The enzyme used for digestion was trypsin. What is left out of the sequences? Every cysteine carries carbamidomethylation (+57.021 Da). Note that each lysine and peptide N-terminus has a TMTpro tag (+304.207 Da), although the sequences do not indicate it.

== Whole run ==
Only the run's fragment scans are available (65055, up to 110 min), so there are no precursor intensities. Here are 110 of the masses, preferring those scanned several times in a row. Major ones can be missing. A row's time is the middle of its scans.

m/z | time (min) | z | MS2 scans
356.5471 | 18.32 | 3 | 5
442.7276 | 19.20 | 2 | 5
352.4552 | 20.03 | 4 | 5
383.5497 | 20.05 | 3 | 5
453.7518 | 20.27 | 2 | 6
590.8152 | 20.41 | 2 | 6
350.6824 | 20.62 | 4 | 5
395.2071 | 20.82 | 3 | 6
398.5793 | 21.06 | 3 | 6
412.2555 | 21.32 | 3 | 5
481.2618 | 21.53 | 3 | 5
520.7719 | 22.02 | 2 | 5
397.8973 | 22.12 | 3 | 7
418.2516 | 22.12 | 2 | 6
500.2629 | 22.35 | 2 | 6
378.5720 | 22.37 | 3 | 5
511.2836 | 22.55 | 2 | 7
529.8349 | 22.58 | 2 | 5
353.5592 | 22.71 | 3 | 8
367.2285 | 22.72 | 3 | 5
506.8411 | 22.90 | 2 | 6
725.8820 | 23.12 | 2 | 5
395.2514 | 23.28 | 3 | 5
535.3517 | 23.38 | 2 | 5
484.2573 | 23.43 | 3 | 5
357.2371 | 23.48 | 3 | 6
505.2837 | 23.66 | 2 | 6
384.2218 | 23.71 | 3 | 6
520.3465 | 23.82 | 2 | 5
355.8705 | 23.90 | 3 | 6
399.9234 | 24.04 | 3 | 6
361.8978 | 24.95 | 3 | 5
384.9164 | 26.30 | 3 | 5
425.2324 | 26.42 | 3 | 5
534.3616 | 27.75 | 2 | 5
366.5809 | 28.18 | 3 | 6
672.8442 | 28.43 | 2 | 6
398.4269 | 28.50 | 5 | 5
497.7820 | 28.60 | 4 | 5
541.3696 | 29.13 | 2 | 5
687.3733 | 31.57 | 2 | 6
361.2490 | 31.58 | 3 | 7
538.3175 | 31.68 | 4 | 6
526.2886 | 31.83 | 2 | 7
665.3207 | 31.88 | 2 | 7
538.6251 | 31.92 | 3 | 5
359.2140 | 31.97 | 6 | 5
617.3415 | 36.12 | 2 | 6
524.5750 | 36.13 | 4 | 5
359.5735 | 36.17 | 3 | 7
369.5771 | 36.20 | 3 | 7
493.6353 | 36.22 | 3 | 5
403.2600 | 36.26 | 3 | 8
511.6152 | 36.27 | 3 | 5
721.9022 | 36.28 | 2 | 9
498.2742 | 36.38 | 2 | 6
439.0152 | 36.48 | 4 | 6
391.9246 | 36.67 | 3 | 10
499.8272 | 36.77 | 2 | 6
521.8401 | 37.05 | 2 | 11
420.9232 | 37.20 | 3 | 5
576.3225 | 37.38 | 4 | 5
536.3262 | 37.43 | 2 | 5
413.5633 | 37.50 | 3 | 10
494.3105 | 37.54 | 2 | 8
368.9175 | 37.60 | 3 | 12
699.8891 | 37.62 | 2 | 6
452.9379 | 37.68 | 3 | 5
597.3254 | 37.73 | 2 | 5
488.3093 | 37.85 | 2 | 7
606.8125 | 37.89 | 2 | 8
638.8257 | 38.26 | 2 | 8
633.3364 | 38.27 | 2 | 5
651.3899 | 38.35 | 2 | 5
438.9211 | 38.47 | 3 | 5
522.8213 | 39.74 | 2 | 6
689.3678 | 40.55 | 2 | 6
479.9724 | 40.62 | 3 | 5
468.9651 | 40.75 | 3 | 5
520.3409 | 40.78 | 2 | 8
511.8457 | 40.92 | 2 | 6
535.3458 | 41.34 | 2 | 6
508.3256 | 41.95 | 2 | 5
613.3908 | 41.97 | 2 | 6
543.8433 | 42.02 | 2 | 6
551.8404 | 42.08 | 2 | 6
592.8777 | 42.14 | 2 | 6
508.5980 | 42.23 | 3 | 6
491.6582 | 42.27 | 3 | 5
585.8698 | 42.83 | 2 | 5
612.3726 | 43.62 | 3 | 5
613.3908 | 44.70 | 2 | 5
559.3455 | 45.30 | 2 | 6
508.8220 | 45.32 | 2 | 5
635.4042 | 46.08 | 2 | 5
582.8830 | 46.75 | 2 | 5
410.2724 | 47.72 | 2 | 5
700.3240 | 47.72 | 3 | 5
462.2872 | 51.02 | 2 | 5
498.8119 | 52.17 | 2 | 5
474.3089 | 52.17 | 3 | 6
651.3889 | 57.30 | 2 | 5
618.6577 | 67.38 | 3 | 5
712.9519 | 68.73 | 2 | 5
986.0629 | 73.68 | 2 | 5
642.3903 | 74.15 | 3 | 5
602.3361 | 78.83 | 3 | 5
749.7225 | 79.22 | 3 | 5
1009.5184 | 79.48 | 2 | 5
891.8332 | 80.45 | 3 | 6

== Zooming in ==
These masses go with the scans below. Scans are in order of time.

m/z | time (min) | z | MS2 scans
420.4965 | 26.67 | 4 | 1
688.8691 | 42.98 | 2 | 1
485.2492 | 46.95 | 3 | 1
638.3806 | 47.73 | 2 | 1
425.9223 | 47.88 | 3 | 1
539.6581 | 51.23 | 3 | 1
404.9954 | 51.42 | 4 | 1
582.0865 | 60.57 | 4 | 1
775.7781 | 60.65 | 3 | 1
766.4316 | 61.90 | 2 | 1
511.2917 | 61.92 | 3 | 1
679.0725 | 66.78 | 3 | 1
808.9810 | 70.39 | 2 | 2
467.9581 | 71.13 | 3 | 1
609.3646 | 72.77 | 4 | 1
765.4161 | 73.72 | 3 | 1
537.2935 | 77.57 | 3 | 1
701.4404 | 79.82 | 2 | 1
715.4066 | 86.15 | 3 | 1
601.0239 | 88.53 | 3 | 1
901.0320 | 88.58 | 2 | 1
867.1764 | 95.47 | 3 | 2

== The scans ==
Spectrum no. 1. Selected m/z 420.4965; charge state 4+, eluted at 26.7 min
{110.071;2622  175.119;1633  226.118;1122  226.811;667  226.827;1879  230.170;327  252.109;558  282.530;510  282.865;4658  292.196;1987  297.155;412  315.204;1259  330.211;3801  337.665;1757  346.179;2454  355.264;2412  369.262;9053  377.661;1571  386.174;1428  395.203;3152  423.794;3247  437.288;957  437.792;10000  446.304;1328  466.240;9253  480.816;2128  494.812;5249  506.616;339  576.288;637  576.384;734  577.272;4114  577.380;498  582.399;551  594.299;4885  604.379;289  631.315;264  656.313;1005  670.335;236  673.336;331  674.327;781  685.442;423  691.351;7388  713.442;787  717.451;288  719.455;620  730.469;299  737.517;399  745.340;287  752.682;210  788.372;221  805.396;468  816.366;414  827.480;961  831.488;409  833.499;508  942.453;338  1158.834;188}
What each peak is: 175.12 y1+ +R | 395.20 y3+ +GY | 466.24 y4+ +A | 594.30 y5+ +Q | 691.35 y6+ +P | 346.18 y6++ | 805.40 y7+ +N | 942.45 y8+ +H | 737.52 b1+ +K | 369.26 b1++ | 437.79 b2++ +H | 292.20 b2+++ | 494.81 b3++ +N | 330.21 b3+++ | 577.27 y5-NH3+ | 674.33 y6-NH3+ | 337.67 y6-NH3++ | 788.37 y7-NH3+ | 226.12 PQ internal | 252.11 HN internal | 297.16 PQA internal | 110.07 H immonium
Suggested sequence: KHNPQAGYR
Assignment confidence: almost certain

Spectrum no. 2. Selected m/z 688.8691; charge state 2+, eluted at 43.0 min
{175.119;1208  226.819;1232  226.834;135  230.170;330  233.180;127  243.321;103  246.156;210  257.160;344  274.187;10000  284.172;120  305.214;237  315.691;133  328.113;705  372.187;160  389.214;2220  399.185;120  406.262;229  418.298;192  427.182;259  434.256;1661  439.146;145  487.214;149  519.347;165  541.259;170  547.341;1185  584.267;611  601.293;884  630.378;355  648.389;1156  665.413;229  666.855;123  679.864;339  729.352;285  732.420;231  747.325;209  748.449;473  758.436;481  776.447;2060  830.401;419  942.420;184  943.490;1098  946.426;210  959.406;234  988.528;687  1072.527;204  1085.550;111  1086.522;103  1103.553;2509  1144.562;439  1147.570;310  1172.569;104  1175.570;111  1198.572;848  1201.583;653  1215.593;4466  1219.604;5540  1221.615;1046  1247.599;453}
What each peak is: 175.12 y1+ +R | 274.19 y2+ +V | 389.21 y3+ +D | 601.29 y5+ +PD | 729.35 y6+ +Q | 830.40 y7+ +T | 943.49 y8+ +L | 434.26 b1+ +E | 547.34 b2+ +L | 648.39 b3+ +T | 776.45 b4+ +Q | 988.53 b6+ +PD | 1103.55 b7+ +D | 257.16 y2-NH3+ | 372.19 y3-NH3+ | 487.21 y4-NH3+ | 584.27 y5-NH3+ | 630.38 b3-H2O+ | 758.44 b4-H2O+ | 1085.55 b7-H2O+ | 1086.52 b7-NH3+ | 406.26 a1+ | 519.35 a2+ | 748.45 a4+ | 679.86 prec-H2O++ | 328.11 PDD internal | 427.18 PDDV internal | 305.21 whole tag
Suggested sequence: ELTQPDDVR
Assignment confidence: almost certain

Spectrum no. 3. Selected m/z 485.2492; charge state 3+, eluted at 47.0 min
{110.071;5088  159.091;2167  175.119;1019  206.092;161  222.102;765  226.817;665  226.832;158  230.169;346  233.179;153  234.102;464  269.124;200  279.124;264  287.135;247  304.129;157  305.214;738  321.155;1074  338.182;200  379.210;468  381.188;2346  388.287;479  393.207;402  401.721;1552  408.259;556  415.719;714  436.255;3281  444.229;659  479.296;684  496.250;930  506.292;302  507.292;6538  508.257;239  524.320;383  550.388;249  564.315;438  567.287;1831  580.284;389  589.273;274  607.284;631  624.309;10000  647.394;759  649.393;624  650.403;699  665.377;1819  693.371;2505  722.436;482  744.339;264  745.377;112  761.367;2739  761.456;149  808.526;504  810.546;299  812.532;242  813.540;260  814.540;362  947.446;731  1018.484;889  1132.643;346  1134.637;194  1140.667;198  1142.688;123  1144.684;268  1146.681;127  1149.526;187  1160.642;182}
What each peak is: 175.12 y1+ +R | 338.18 y2+ +Y | 496.25 y4+ +GT | 567.29 y5+ +A | 624.31 y6+ +G | 761.37 y7+ +H | 381.19 y7++ | 947.45 y8+ +W | 1018.48 y9+ +A | 436.26 b1+ +M | 507.29 b2+ +A | 693.37 b3+ +W | 415.72 b4++ +H | 444.23 b5++ +G | 508.26 b7++ +AG | 321.16 y2-NH3+ | 607.28 y6-NH3+ | 744.34 y7-NH3+ | 408.26 a1+ | 479.30 a2+ | 665.38 a3+ | 287.14 GAGT internal | 110.07 H immonium | 159.09 W immonium | 305.21 whole tag
Suggested sequence: MAWHGAGTYR
Assignment confidence: almost certain

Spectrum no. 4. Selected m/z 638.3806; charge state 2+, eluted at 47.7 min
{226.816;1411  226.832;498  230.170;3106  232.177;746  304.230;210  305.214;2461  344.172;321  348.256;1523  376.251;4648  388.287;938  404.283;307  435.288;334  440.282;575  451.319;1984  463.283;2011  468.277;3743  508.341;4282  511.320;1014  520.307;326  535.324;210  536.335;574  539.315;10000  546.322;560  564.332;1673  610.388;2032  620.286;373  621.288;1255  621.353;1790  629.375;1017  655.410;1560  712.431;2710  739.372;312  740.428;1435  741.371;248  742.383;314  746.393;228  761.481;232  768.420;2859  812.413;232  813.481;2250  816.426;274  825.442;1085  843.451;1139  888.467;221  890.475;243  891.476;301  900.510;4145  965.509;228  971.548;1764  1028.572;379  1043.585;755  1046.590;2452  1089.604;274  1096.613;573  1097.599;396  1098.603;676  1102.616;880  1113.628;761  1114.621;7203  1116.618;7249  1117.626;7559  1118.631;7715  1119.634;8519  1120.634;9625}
What each peak is: 451.32 y1+ +K | 508.34 y2+ +G | 655.41 y3+ +F | 712.43 y4+ +G | 813.48 y5+ +T | 900.51 y6+ +S | 376.25 b1+ +A | 463.28 b2+ +S | 564.33 b3+ +T | 621.35 b4+ +G | 768.42 b5+ +F | 825.44 b6+ +G | 546.32 b3-H2O+ | 348.26 a1+ | 435.29 a2+ | 536.34 a3+ | 740.43 a5+ | 629.38 prec-H2O++ | 305.21 whole tag
Suggested sequence: ASTGFGK
Assignment confidence: almost certain

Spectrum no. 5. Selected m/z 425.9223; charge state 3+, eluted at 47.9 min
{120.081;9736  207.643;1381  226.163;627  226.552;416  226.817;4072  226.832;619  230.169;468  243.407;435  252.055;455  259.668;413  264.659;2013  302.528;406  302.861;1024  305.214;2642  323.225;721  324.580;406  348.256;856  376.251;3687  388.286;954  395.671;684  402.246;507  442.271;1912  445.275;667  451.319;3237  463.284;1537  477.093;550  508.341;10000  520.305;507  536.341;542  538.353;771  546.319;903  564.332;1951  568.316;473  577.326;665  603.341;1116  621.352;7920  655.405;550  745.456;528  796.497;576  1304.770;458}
Same neutral mass as scan 4, in a different charge state and at about the same time. Shared peaks include that scan's b1+, b2+, b3+, b4+, y1+, y2+ and y3+.
What each peak is: 451.32 y1+ +K | 226.16 y1++ | 508.34 y2+ +G | 655.41 y3+ +F | 376.25 b1+ +A | 463.28 b2+ +S | 564.33 b3+ +T | 621.35 b4+ +G | 445.28 b2-H2O+ | 546.32 b3-H2O+ | 603.34 b4-H2O+ | 348.26 a1+ | 536.34 a3+ | 120.08 F immonium | 305.21 whole tag
Suggested sequence: ASTGFGK
Assignment confidence: almost certain

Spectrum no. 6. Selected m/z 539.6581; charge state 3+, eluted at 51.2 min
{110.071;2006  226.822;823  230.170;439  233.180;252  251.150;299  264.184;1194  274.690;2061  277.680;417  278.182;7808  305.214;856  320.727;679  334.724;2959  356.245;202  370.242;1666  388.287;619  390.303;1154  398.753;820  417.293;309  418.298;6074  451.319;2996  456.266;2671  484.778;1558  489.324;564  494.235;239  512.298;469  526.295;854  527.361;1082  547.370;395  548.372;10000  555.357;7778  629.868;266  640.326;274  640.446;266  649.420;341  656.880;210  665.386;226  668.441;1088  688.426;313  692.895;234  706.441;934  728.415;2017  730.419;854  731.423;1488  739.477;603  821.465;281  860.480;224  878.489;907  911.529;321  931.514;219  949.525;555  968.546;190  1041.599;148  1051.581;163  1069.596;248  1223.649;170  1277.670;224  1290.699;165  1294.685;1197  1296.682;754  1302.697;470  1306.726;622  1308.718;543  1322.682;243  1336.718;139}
What each peak is: 451.32 y1+ +K | 548.37 y2+ +P | 274.69 y2++ | 649.42 y3+ +T | 706.44 y4+ +G | 821.47 y5+ +D | 878.49 y6+ +G | 949.53 y7+ +A | 418.30 b1+ +I | 555.36 b2+ +H | 278.18 b2++ | 668.44 b3+ +L | 334.72 b3++ | 739.48 b4+ +A | 370.24 b4++ | 398.75 b5++ +G | 911.53 b6+ +D | 456.27 b6++ | 968.55 b7+ +G | 484.78 b7++ | 1069.60 b8+ +T | 688.43 y4-H2O+ | 860.48 y6-H2O+ | 931.51 y7-H2O+ | 1051.58 b8-H2O+ | 526.30 b8-H2O++ | 390.30 a1+ | 527.36 a2+ | 640.45 a3+ | 1041.60 a8+ | 251.15 HL internal | 110.07 H immonium | 305.21 whole tag
Suggested sequence: IHLAGDGTPK
Assignment confidence: almost certain

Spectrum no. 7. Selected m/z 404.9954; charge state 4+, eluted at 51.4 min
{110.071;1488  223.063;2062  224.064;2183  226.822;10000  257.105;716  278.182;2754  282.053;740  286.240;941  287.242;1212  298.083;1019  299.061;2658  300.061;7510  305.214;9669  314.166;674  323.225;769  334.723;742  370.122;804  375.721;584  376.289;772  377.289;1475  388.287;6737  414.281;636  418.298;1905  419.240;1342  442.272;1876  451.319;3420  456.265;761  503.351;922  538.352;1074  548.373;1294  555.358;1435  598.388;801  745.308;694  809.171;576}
The same neutral mass as scan 6, in a different charge state and at about the same time. Recurring here: that scan's b1+, b2+, b2++, b3++, b6++, y1+ and y2+.
What each peak is: 451.32 y1+ +K | 548.37 y2+ +P | 418.30 b1+ +I | 555.36 b2+ +H | 278.18 b2++ | 334.72 b3++ +L | 456.27 b6++ +AGD | 110.07 H immonium | 305.21 whole tag
Suggested sequence: IHLAGDGTPK
Assignment confidence: almost certain

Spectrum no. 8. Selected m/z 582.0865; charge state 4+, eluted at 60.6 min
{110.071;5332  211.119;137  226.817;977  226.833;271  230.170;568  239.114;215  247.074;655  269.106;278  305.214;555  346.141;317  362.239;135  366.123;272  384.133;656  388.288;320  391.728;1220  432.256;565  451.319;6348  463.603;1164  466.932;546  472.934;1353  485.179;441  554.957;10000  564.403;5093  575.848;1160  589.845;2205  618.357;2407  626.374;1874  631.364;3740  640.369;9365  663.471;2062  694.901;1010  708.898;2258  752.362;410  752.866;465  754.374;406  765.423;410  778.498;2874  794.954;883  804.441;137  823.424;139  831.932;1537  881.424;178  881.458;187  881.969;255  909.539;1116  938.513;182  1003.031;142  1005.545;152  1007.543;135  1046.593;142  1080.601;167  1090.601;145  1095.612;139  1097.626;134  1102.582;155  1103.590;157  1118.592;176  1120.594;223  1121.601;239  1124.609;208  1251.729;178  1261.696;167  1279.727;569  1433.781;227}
What each peak is: 451.32 y1+ +K | 564.40 y2+ +L | 663.47 y3+ +V | 778.50 y4+ +D | 909.54 y5+ +M | 1046.59 y6+ +H | 362.24 b1+ +G | 391.73 b4++ +TYR | 589.85 b8++ | 1279.73 b9+ +T | 640.37 b9++ | 708.90 b10++ +H | 472.93 b10+++ | 831.93 b12++ +MD | 554.96 b12+++ | 881.46 b13++ +V | 765.42 b4-NH3+ | 631.36 b9-H2O++ | 823.42 b12-NH3++ | 1251.73 a9+ | 211.12 TH-CO internal | 239.11 TH internal | 247.07 MD internal | 269.11 HM internal | 346.14 MDV internal | 384.13 HMD internal | 485.18 THMD internal | 110.07 H immonium | 305.21 whole tag
Suggested sequence: GTYRPVTVTHMDVLK
Assignment confidence: almost certain

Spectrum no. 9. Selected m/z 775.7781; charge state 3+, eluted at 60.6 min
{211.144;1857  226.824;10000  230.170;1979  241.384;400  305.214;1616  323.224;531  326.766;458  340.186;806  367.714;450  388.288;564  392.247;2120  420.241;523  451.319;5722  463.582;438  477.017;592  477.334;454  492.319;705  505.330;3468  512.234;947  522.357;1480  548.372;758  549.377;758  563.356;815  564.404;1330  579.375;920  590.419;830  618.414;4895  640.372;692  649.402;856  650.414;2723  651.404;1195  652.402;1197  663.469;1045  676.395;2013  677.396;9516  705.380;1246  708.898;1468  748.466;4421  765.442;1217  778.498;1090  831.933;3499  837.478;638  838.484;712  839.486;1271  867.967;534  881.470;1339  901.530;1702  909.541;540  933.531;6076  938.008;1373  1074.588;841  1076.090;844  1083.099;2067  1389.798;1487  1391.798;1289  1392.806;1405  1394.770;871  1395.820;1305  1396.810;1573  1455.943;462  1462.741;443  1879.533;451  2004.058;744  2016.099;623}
Same neutral mass as scan 8, at another charge and at about the same time. Recurring here: scan 8's b10++, b12++, b13++, y1+, y2+, y3+, y4+ and y5+.
What each peak is: 451.32 y1+ +K | 564.40 y2+ +L | 663.47 y3+ +V | 778.50 y4+ +D | 909.54 y5+ +M | 640.37 b9++ | 708.90 b10++ +H | 831.93 b12++ +MD | 881.47 b13++ +V | 938.01 b14++ +L | 305.21 whole tag
Suggested sequence: GTYRPVTVTHMDVLK
Assignment confidence: highly likely
Apparently also in the isolation window: SLLPADAQK [z=2] - 505.33 b2+ | 579.38 y2+ | 618.41 b3+ | 650.41 y3+ | 765.44 y4+ | 901.53 b6+ | 933.53 y6+

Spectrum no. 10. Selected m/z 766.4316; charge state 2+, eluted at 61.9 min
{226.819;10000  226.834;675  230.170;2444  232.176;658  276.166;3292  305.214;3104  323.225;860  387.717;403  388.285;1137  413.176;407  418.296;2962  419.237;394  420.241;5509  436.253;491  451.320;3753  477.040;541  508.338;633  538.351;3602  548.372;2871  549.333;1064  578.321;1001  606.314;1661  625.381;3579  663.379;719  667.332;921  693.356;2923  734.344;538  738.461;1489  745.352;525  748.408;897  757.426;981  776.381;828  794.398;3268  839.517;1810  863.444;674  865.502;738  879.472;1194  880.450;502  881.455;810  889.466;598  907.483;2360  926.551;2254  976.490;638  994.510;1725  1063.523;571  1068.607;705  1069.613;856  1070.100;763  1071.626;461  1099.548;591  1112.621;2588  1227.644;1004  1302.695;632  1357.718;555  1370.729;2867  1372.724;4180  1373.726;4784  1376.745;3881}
What each peak is: 451.32 y1+ +K | 538.35 y2+ +S | 625.38 y3+ +S | 738.46 y4+ +L | 839.52 y5+ +T | 926.55 y6+ +S | 1112.62 y7+ +W | 420.24 b1+ +D | 606.31 b2+ +W | 693.36 b3+ +S | 794.40 b4+ +T | 907.48 b5+ +L | 994.51 b6+ +S | 776.38 b4-H2O+ | 889.47 b5-H2O+ | 976.49 b6-H2O+ | 1063.52 b7-H2O+ | 578.32 a2+ | 757.43 prec-H2O++ | 305.21 whole tag
Suggested sequence: DWSTLSSK
Assignment confidence: almost certain

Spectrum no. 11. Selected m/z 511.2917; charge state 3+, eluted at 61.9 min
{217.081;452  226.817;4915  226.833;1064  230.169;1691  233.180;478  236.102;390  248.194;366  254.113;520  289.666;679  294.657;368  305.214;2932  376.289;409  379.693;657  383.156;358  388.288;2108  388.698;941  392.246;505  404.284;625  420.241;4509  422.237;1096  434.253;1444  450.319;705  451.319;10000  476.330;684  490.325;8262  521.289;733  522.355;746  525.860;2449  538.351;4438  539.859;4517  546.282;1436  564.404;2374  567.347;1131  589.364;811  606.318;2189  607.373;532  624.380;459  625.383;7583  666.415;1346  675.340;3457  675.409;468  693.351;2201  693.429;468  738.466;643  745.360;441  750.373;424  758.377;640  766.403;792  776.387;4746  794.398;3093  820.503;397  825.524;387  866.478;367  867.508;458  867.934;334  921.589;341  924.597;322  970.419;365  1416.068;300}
Same neutral mass as scan 10, at another charge and at about the same time. Recurring here: scan 10's b1+, b2+, b3+, b4+, y1+, y2+, y3+ and y4+.
What each peak is: 451.32 y1+ +K | 538.35 y2+ +S | 625.38 y3+ +S | 738.47 y4+ +L | 420.24 b1+ +D | 606.32 b2+ +W | 693.35 b3+ +S | 794.40 b4+ +T | 607.37 y3-H2O+ | 675.34 b3-H2O+ | 776.39 b4-H2O+ | 392.25 a1+ | 766.40 a4+ | 305.21 whole tag
Suggested sequence: DWSTLSSK
Assignment confidence: almost certain

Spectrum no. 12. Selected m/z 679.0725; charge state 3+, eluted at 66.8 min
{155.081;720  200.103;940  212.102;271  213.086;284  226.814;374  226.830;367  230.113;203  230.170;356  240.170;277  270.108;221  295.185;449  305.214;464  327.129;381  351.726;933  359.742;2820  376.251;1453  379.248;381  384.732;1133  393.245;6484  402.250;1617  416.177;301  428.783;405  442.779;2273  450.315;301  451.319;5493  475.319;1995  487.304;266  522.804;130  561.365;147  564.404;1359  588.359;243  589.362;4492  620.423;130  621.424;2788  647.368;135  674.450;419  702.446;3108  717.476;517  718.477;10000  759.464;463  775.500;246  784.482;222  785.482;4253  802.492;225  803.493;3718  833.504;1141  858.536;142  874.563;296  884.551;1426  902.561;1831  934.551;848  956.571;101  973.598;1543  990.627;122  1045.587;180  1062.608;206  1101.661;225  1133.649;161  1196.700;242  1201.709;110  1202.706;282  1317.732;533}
What each peak is: 451.32 y1+ +K | 564.40 y2+ +I | 621.42 y3+ +G | 718.48 y4+ +P | 359.74 y4++ | 833.50 y5+ +D | 934.55 y6+ +T | 1062.61 y7+ +Q | 1133.65 y8+ +A | 376.25 b1+ +A | 475.32 b2+ +V | 589.36 b3+ +N | 702.45 b4+ +L | 803.49 b5+ +T | 902.56 b6+ +V | 973.60 b7+ +A | 1101.66 b8+ +Q | 1202.71 b9+ +T | 1317.73 b10+ +D | 1045.59 y7-NH3+ | 522.80 y7-H2O++ | 785.48 b5-H2O+ | 884.55 b6-H2O+ | 956.57 b7-NH3+ | 561.37 a3+ | 674.45 a4+ | 775.50 a5+ | 874.56 a6+ | 155.08 PG internal | 200.10 AQ internal | 212.10 QT-H2O internal | 213.09 DP internal | 230.11 QT internal | 270.11 DPG internal | 416.18 AQTD internal | 305.21 whole tag
Suggested sequence: AVNLTVAQTDPGIK
Assignment confidence: almost certain

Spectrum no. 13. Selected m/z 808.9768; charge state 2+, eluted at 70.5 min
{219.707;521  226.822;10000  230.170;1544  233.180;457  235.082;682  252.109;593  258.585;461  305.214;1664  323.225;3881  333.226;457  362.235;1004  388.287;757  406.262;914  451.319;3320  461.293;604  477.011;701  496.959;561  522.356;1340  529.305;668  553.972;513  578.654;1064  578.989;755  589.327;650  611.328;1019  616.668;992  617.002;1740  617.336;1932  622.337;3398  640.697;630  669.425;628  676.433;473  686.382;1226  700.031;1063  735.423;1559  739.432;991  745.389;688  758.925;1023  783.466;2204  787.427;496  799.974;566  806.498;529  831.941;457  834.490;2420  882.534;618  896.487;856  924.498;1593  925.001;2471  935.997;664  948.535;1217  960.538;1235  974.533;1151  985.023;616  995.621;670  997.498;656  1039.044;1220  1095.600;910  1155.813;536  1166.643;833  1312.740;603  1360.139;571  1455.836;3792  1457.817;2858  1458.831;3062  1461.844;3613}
What each peak is: 451.32 y1+ +K | 522.36 y2+ +A | 669.43 y3+ +F | 783.47 y4+ +N | 882.53 y5+ +V | 995.62 y6+ +L | 406.26 b1+ +T | 622.34 b3+ +TD | 735.42 b4+ +L | 834.49 b5+ +V | 948.54 b6+ +N | 1095.60 b7+ +F | 1166.64 b8+ +A | 806.50 a5+ | 799.97 prec-H2O++ | 305.21 whole tag
Suggested sequence: TTDLVNFAK
Assignment confidence: almost certain

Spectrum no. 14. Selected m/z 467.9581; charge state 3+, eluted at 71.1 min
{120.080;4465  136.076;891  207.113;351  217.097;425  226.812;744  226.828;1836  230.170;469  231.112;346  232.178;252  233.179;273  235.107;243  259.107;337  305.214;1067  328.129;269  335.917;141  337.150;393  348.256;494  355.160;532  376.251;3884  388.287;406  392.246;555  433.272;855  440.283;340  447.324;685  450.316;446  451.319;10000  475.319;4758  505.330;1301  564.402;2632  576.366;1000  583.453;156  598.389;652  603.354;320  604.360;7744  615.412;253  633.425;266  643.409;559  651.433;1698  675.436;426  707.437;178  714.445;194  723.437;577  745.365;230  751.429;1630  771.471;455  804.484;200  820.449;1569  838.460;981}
What each peak is: 451.32 y1+ +K | 564.40 y2+ +L | 651.43 y3+ +S | 376.25 b1+ +A | 475.32 b2+ +V | 604.36 b3+ +E | 751.43 b4+ +F | 838.46 b5+ +S | 633.43 y3-H2O+ | 820.45 b5-H2O+ | 348.26 a1+ | 447.32 a2+ | 576.37 a3+ | 723.44 a4+ | 207.11 FS-CO internal | 217.10 FS-H2O internal | 235.11 FS internal | 120.08 F immonium | 305.21 whole tag
Suggested sequence: AVEFSLK
Assignment confidence: almost certain

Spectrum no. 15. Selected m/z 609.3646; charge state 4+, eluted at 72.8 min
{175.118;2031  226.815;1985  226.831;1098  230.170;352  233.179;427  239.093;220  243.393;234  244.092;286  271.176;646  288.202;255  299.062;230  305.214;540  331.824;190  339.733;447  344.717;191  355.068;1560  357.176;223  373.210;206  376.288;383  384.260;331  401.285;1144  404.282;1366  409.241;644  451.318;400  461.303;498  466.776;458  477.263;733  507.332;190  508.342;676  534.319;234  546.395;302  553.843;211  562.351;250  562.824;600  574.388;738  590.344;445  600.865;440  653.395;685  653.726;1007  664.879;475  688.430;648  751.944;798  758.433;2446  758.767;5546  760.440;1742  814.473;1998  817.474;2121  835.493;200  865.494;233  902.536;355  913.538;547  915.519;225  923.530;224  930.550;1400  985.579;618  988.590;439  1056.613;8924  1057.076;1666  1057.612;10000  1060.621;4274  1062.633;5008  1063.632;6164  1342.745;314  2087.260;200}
What each peak is: 175.12 y1+ +R | 339.73 y3++ +AK | 553.84 y7++ | 751.94 y11++ | 653.40 y15+++ | 477.26 b2+ +GD | 590.34 b3+ +L | 466.78 b6++ +VSR | 664.88 b10++ | 814.47 b13++ +VLS | 758.43 b5-H2O+ | 915.52 b6-NH3+ | 562.35 a3+ | 305.21 whole tag | 653.73 y15+++ M+1
Suggested sequence: GDLVSRPIGEVLSEAKR
Assignment confidence: highly likely
Apparently also in the isolation window: VGINELLR [z=2] - 288.20 y2+ | 401.29 y3+ | 461.30 b2+ | 574.39 b3+ | 688.43 b4+ | 817.47 b5+ | 930.55 b6+

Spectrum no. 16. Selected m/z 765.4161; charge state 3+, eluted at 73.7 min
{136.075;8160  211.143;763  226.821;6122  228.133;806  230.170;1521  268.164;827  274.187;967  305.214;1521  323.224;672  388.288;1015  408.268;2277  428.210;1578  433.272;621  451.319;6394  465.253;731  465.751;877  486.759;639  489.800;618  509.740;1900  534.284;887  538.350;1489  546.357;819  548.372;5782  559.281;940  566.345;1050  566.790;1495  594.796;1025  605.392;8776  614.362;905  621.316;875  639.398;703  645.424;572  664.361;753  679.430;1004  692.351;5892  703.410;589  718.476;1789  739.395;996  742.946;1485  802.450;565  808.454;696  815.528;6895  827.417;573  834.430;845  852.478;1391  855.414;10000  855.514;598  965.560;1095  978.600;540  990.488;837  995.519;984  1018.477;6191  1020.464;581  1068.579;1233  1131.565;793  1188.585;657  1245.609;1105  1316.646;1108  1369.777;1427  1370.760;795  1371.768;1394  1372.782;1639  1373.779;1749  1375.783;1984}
What each peak is: 451.32 y1+ +K | 548.37 y2+ +P | 605.39 y3+ +G | 718.48 y4+ +L | 815.53 y5+ +P | 408.27 y5++ | 978.60 y6+ +Y | 489.80 y6++ | 534.28 b2+ +ND | 621.32 b3+ +S | 692.35 b4+ +A | 855.41 b5+ +Y | 1018.48 b6+ +Y | 1131.57 b7+ +I | 1188.59 b8+ +G | 1245.61 b9+ +G | 1316.65 b10+ +A | 664.36 a4+ | 827.42 a5+ | 990.49 a6+ | 211.14 PL internal | 228.13 IGG internal | 268.16 PLG internal | 136.08 Y immonium | 305.21 whole tag
Suggested sequence: NDSAYYIGGAYPLGPK
Assignment confidence: almost certain

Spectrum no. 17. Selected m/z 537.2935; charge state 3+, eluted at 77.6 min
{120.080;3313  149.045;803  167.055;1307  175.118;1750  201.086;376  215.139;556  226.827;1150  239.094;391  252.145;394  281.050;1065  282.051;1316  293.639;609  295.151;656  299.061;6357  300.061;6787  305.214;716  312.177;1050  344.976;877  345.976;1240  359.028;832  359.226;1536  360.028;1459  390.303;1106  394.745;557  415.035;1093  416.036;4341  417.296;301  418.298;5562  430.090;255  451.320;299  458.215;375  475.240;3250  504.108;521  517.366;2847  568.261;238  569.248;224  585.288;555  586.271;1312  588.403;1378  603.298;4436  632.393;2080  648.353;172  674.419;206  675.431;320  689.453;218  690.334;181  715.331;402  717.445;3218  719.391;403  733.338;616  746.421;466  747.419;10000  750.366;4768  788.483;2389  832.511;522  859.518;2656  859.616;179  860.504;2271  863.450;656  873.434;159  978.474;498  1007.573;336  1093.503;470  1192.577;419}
What each peak is: 175.12 y1+ +R | 312.18 y2+ +H | 475.24 y3+ +Y | 603.30 y4+ +Q | 750.37 y5+ +F | 863.45 y6+ +L | 978.47 y7+ +D | 1093.50 y8+ +D | 1192.58 y9+ +V | 418.30 b1+ +I | 517.37 b2+ +V | 632.39 b3+ +D | 747.42 b4+ +D | 860.50 b5+ +L | 1007.57 b6+ +F | 295.15 y2-NH3+ | 458.22 y3-NH3+ | 585.29 y4-H2O+ | 586.27 y4-NH3+ | 293.64 y4-NH3++ | 733.34 y5-NH3+ | 390.30 a1+ | 832.51 a5+ | 120.08 F immonium | 305.21 whole tag
Suggested sequence: IVDDLFQYHR
Assignment confidence: almost certain

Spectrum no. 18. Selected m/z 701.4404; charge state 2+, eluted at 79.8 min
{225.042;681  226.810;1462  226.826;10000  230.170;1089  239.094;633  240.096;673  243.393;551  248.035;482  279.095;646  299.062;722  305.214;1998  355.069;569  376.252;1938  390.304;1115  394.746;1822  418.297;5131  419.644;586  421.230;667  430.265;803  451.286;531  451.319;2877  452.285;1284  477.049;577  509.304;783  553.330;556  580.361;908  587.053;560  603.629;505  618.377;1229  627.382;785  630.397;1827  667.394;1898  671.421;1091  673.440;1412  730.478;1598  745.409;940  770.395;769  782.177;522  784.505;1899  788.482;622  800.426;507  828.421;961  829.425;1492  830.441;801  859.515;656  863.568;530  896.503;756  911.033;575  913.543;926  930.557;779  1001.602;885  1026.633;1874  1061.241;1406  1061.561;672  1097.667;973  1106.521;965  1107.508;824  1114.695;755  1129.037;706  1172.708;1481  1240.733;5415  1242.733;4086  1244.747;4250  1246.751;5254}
What each peak is: 671.42 y7+ | 784.51 y8+ +I | 913.54 y9+ +E | 1026.63 y10+ +I | 376.25 b1+ +A | 618.38 b3+ +IE | 788.48 b5+ +IG | 859.52 b6+ +A | 930.56 b7+ +A | 1001.60 b8+ +A | 1114.70 b9+ +L | 305.21 whole tag
Suggested sequence: AIEIGAAALIR
Assignment confidence: highly likely

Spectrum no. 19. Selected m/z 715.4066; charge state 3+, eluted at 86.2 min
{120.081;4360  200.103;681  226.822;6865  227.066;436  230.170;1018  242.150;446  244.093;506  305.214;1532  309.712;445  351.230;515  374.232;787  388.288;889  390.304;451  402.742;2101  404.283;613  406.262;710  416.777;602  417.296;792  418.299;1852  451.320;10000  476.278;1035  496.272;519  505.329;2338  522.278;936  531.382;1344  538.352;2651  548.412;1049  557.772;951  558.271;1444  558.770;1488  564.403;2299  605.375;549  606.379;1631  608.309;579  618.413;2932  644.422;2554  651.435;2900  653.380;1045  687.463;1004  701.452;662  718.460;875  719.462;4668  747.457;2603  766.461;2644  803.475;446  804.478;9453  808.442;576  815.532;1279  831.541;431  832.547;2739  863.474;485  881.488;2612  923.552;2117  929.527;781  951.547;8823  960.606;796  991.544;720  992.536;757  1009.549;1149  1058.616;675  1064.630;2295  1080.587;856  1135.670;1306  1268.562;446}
What each peak is: 451.32 y1+ +K | 564.40 y2+ +L | 651.44 y3+ +S | 766.46 y4+ +D | 881.49 y5+ +D | 1009.55 y6+ +Q | 1080.59 y7+ +A | 406.26 b1+ +T | 505.33 b2+ +V | 618.41 b3+ +L | 747.46 b4+ +E | 804.48 b5+ +G | 951.55 b6+ +F | 1064.63 b7+ +L | 1135.67 b8+ +A | 863.47 y5-H2O+ | 991.54 y6-H2O+ | 496.27 y6-H2O++ | 719.46 a4+ | 923.55 a6+ | 200.10 AQ internal | 244.09 QD internal | 120.08 F immonium | 305.21 whole tag
Suggested sequence: TVLEGFLAQDDSLK
Assignment confidence: almost certain

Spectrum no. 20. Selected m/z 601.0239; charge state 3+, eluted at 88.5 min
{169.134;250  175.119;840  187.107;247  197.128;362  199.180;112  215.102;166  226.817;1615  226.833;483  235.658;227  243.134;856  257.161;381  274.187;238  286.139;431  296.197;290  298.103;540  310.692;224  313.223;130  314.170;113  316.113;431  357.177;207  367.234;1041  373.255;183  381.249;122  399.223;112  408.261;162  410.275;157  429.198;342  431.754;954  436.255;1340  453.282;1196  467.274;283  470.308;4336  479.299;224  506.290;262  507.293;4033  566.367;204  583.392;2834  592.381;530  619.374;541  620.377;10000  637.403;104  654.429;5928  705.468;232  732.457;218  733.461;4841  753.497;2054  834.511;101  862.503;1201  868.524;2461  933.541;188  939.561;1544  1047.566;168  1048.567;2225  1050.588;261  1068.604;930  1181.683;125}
What each peak is: 175.12 y1+ +R | 274.19 y2+ +V | 373.26 y3+ +V | 470.31 y4+ +P | 235.66 y4++ | 583.39 y5+ +L | 654.43 y6+ +A | 753.50 y7+ +V | 868.52 y8+ +D | 939.56 y9+ +A | 1068.60 y10+ +E | 1181.68 y11+ +L | 436.26 b1+ +M | 507.29 b2+ +A | 620.38 b3+ +L | 733.46 b4+ +L | 862.50 b5+ +E | 933.54 b6+ +A | 1048.57 b7+ +D | 257.16 y2-NH3+ | 453.28 y4-NH3+ | 566.37 y5-NH3+ | 637.40 y6-NH3+ | 1050.59 y10-H2O+ | 408.26 a1+ | 479.30 a2+ | 592.38 a3+ | 705.47 a4+ | 834.51 a5+ | 169.13 PV-CO internal | 187.11 DV-CO internal | 197.13 PV internal | 215.10 DV internal | 243.13 LE internal | 286.14 ADV internal | 296.20 PVV internal | 298.10 EAD-H2O internal | 314.17 LEA internal | 316.11 EAD internal | 357.18 ADVA internal | 381.25 VALP internal | 399.22 DVAL internal | 429.20 LEAD internal
Suggested sequence: MALLEADVALPVVR
Assignment confidence: almost certain

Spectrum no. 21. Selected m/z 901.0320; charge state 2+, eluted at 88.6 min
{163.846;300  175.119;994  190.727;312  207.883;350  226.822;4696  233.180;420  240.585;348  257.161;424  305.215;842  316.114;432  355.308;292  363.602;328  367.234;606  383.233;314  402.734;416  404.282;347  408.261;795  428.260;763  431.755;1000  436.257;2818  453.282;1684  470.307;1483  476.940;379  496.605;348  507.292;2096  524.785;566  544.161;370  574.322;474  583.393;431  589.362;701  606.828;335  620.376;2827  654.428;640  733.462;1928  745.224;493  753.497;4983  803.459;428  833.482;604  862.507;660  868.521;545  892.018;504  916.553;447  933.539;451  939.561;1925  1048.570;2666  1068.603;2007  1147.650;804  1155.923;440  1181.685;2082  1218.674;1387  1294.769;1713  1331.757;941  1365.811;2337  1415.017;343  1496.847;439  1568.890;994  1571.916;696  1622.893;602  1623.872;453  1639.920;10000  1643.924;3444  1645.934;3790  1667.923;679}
Same neutral mass as scan 20, at another charge and at about the same time. Shared peaks include that scan's y4+, y5+, y6+, y7+, y8+, y9+, y10+ and y11+.
What each peak is: 175.12 y1+ +R | 470.31 y4+ +PVV | 583.39 y5+ +L | 654.43 y6+ +A | 753.50 y7+ +V | 868.52 y8+ +D | 939.56 y9+ +A | 1068.60 y10+ +E | 1181.69 y11+ +L | 1294.77 y12+ +L | 1365.81 y13+ +A | 436.26 b1+ +M | 507.29 b2+ +A | 620.38 b3+ +L | 733.46 b4+ +L | 862.51 b5+ +E | 933.54 b6+ +A | 1048.57 b7+ +D | 1218.67 b9+ +VA | 1331.76 b10+ +L | 257.16 y2-NH3+ | 453.28 y4-NH3+ | 408.26 a1+ | 892.02 prec-H2O++ | 316.11 EAD internal | 305.22 whole tag
Suggested sequence: MALLEADVALPVVR
Assignment confidence: almost certain

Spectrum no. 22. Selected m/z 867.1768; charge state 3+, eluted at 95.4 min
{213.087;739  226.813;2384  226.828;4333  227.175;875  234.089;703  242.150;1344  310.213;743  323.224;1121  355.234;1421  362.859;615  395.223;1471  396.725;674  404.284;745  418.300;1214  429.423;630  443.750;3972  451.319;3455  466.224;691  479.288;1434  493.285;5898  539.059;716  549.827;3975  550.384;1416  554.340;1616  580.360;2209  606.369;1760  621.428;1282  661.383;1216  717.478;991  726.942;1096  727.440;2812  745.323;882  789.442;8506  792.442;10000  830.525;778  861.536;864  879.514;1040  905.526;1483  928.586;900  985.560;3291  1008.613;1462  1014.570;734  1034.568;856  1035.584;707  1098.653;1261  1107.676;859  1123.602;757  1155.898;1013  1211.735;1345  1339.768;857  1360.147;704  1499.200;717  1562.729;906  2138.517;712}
What each peak is: 451.32 y1+ +K | 580.36 y2+ +E | 792.44 y4+ +PD | 396.73 y4++ | 905.53 y5+ +I | 1034.57 y6+ +E | 418.30 b1+ +L | 661.38 b4+ +GAD | 789.44 b5+ +Q | 985.56 b7+ +PV | 1098.65 b8+ +I | 1211.74 b9+ +L | 310.21 PVI internal | 355.23 ILQ internal
Suggested sequence: LGADQPVILQLLEIPDEK
Assignment confidence: almost certain

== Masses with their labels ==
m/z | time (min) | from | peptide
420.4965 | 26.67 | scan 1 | KHNPQAGYR
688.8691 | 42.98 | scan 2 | ELTQPDDVR
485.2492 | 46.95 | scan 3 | MAWHGAGTYR
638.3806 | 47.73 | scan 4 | ASTGFGK
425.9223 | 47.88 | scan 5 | ASTGFGK
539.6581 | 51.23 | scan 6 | IHLAGDGTPK
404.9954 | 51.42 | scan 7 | IHLAGDGTPK
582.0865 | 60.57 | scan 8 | GTYRPVTVTHMDVLK
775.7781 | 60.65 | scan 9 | GTYRPVTVTHMDVLK
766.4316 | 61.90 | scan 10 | DWSTLSSK
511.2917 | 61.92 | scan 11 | DWSTLSSK
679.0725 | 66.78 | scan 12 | AVNLTVAQTDPGIK
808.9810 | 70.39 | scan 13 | TTDLVNFAK
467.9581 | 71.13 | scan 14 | AVEFSLK
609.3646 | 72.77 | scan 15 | GDLVSRPIGEVLSEAKR
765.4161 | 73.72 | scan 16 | NDSAYYIGGAYPLGPK
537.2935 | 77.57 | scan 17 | IVDDLFQYHR
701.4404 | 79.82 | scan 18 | AIEIGAAALIR
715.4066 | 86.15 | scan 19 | TVLEGFLAQDDSLK
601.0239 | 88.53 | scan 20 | MALLEADVALPVVR
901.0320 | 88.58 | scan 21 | MALLEADVALPVVR
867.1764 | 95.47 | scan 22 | LGADQPVILQLLEIPDEK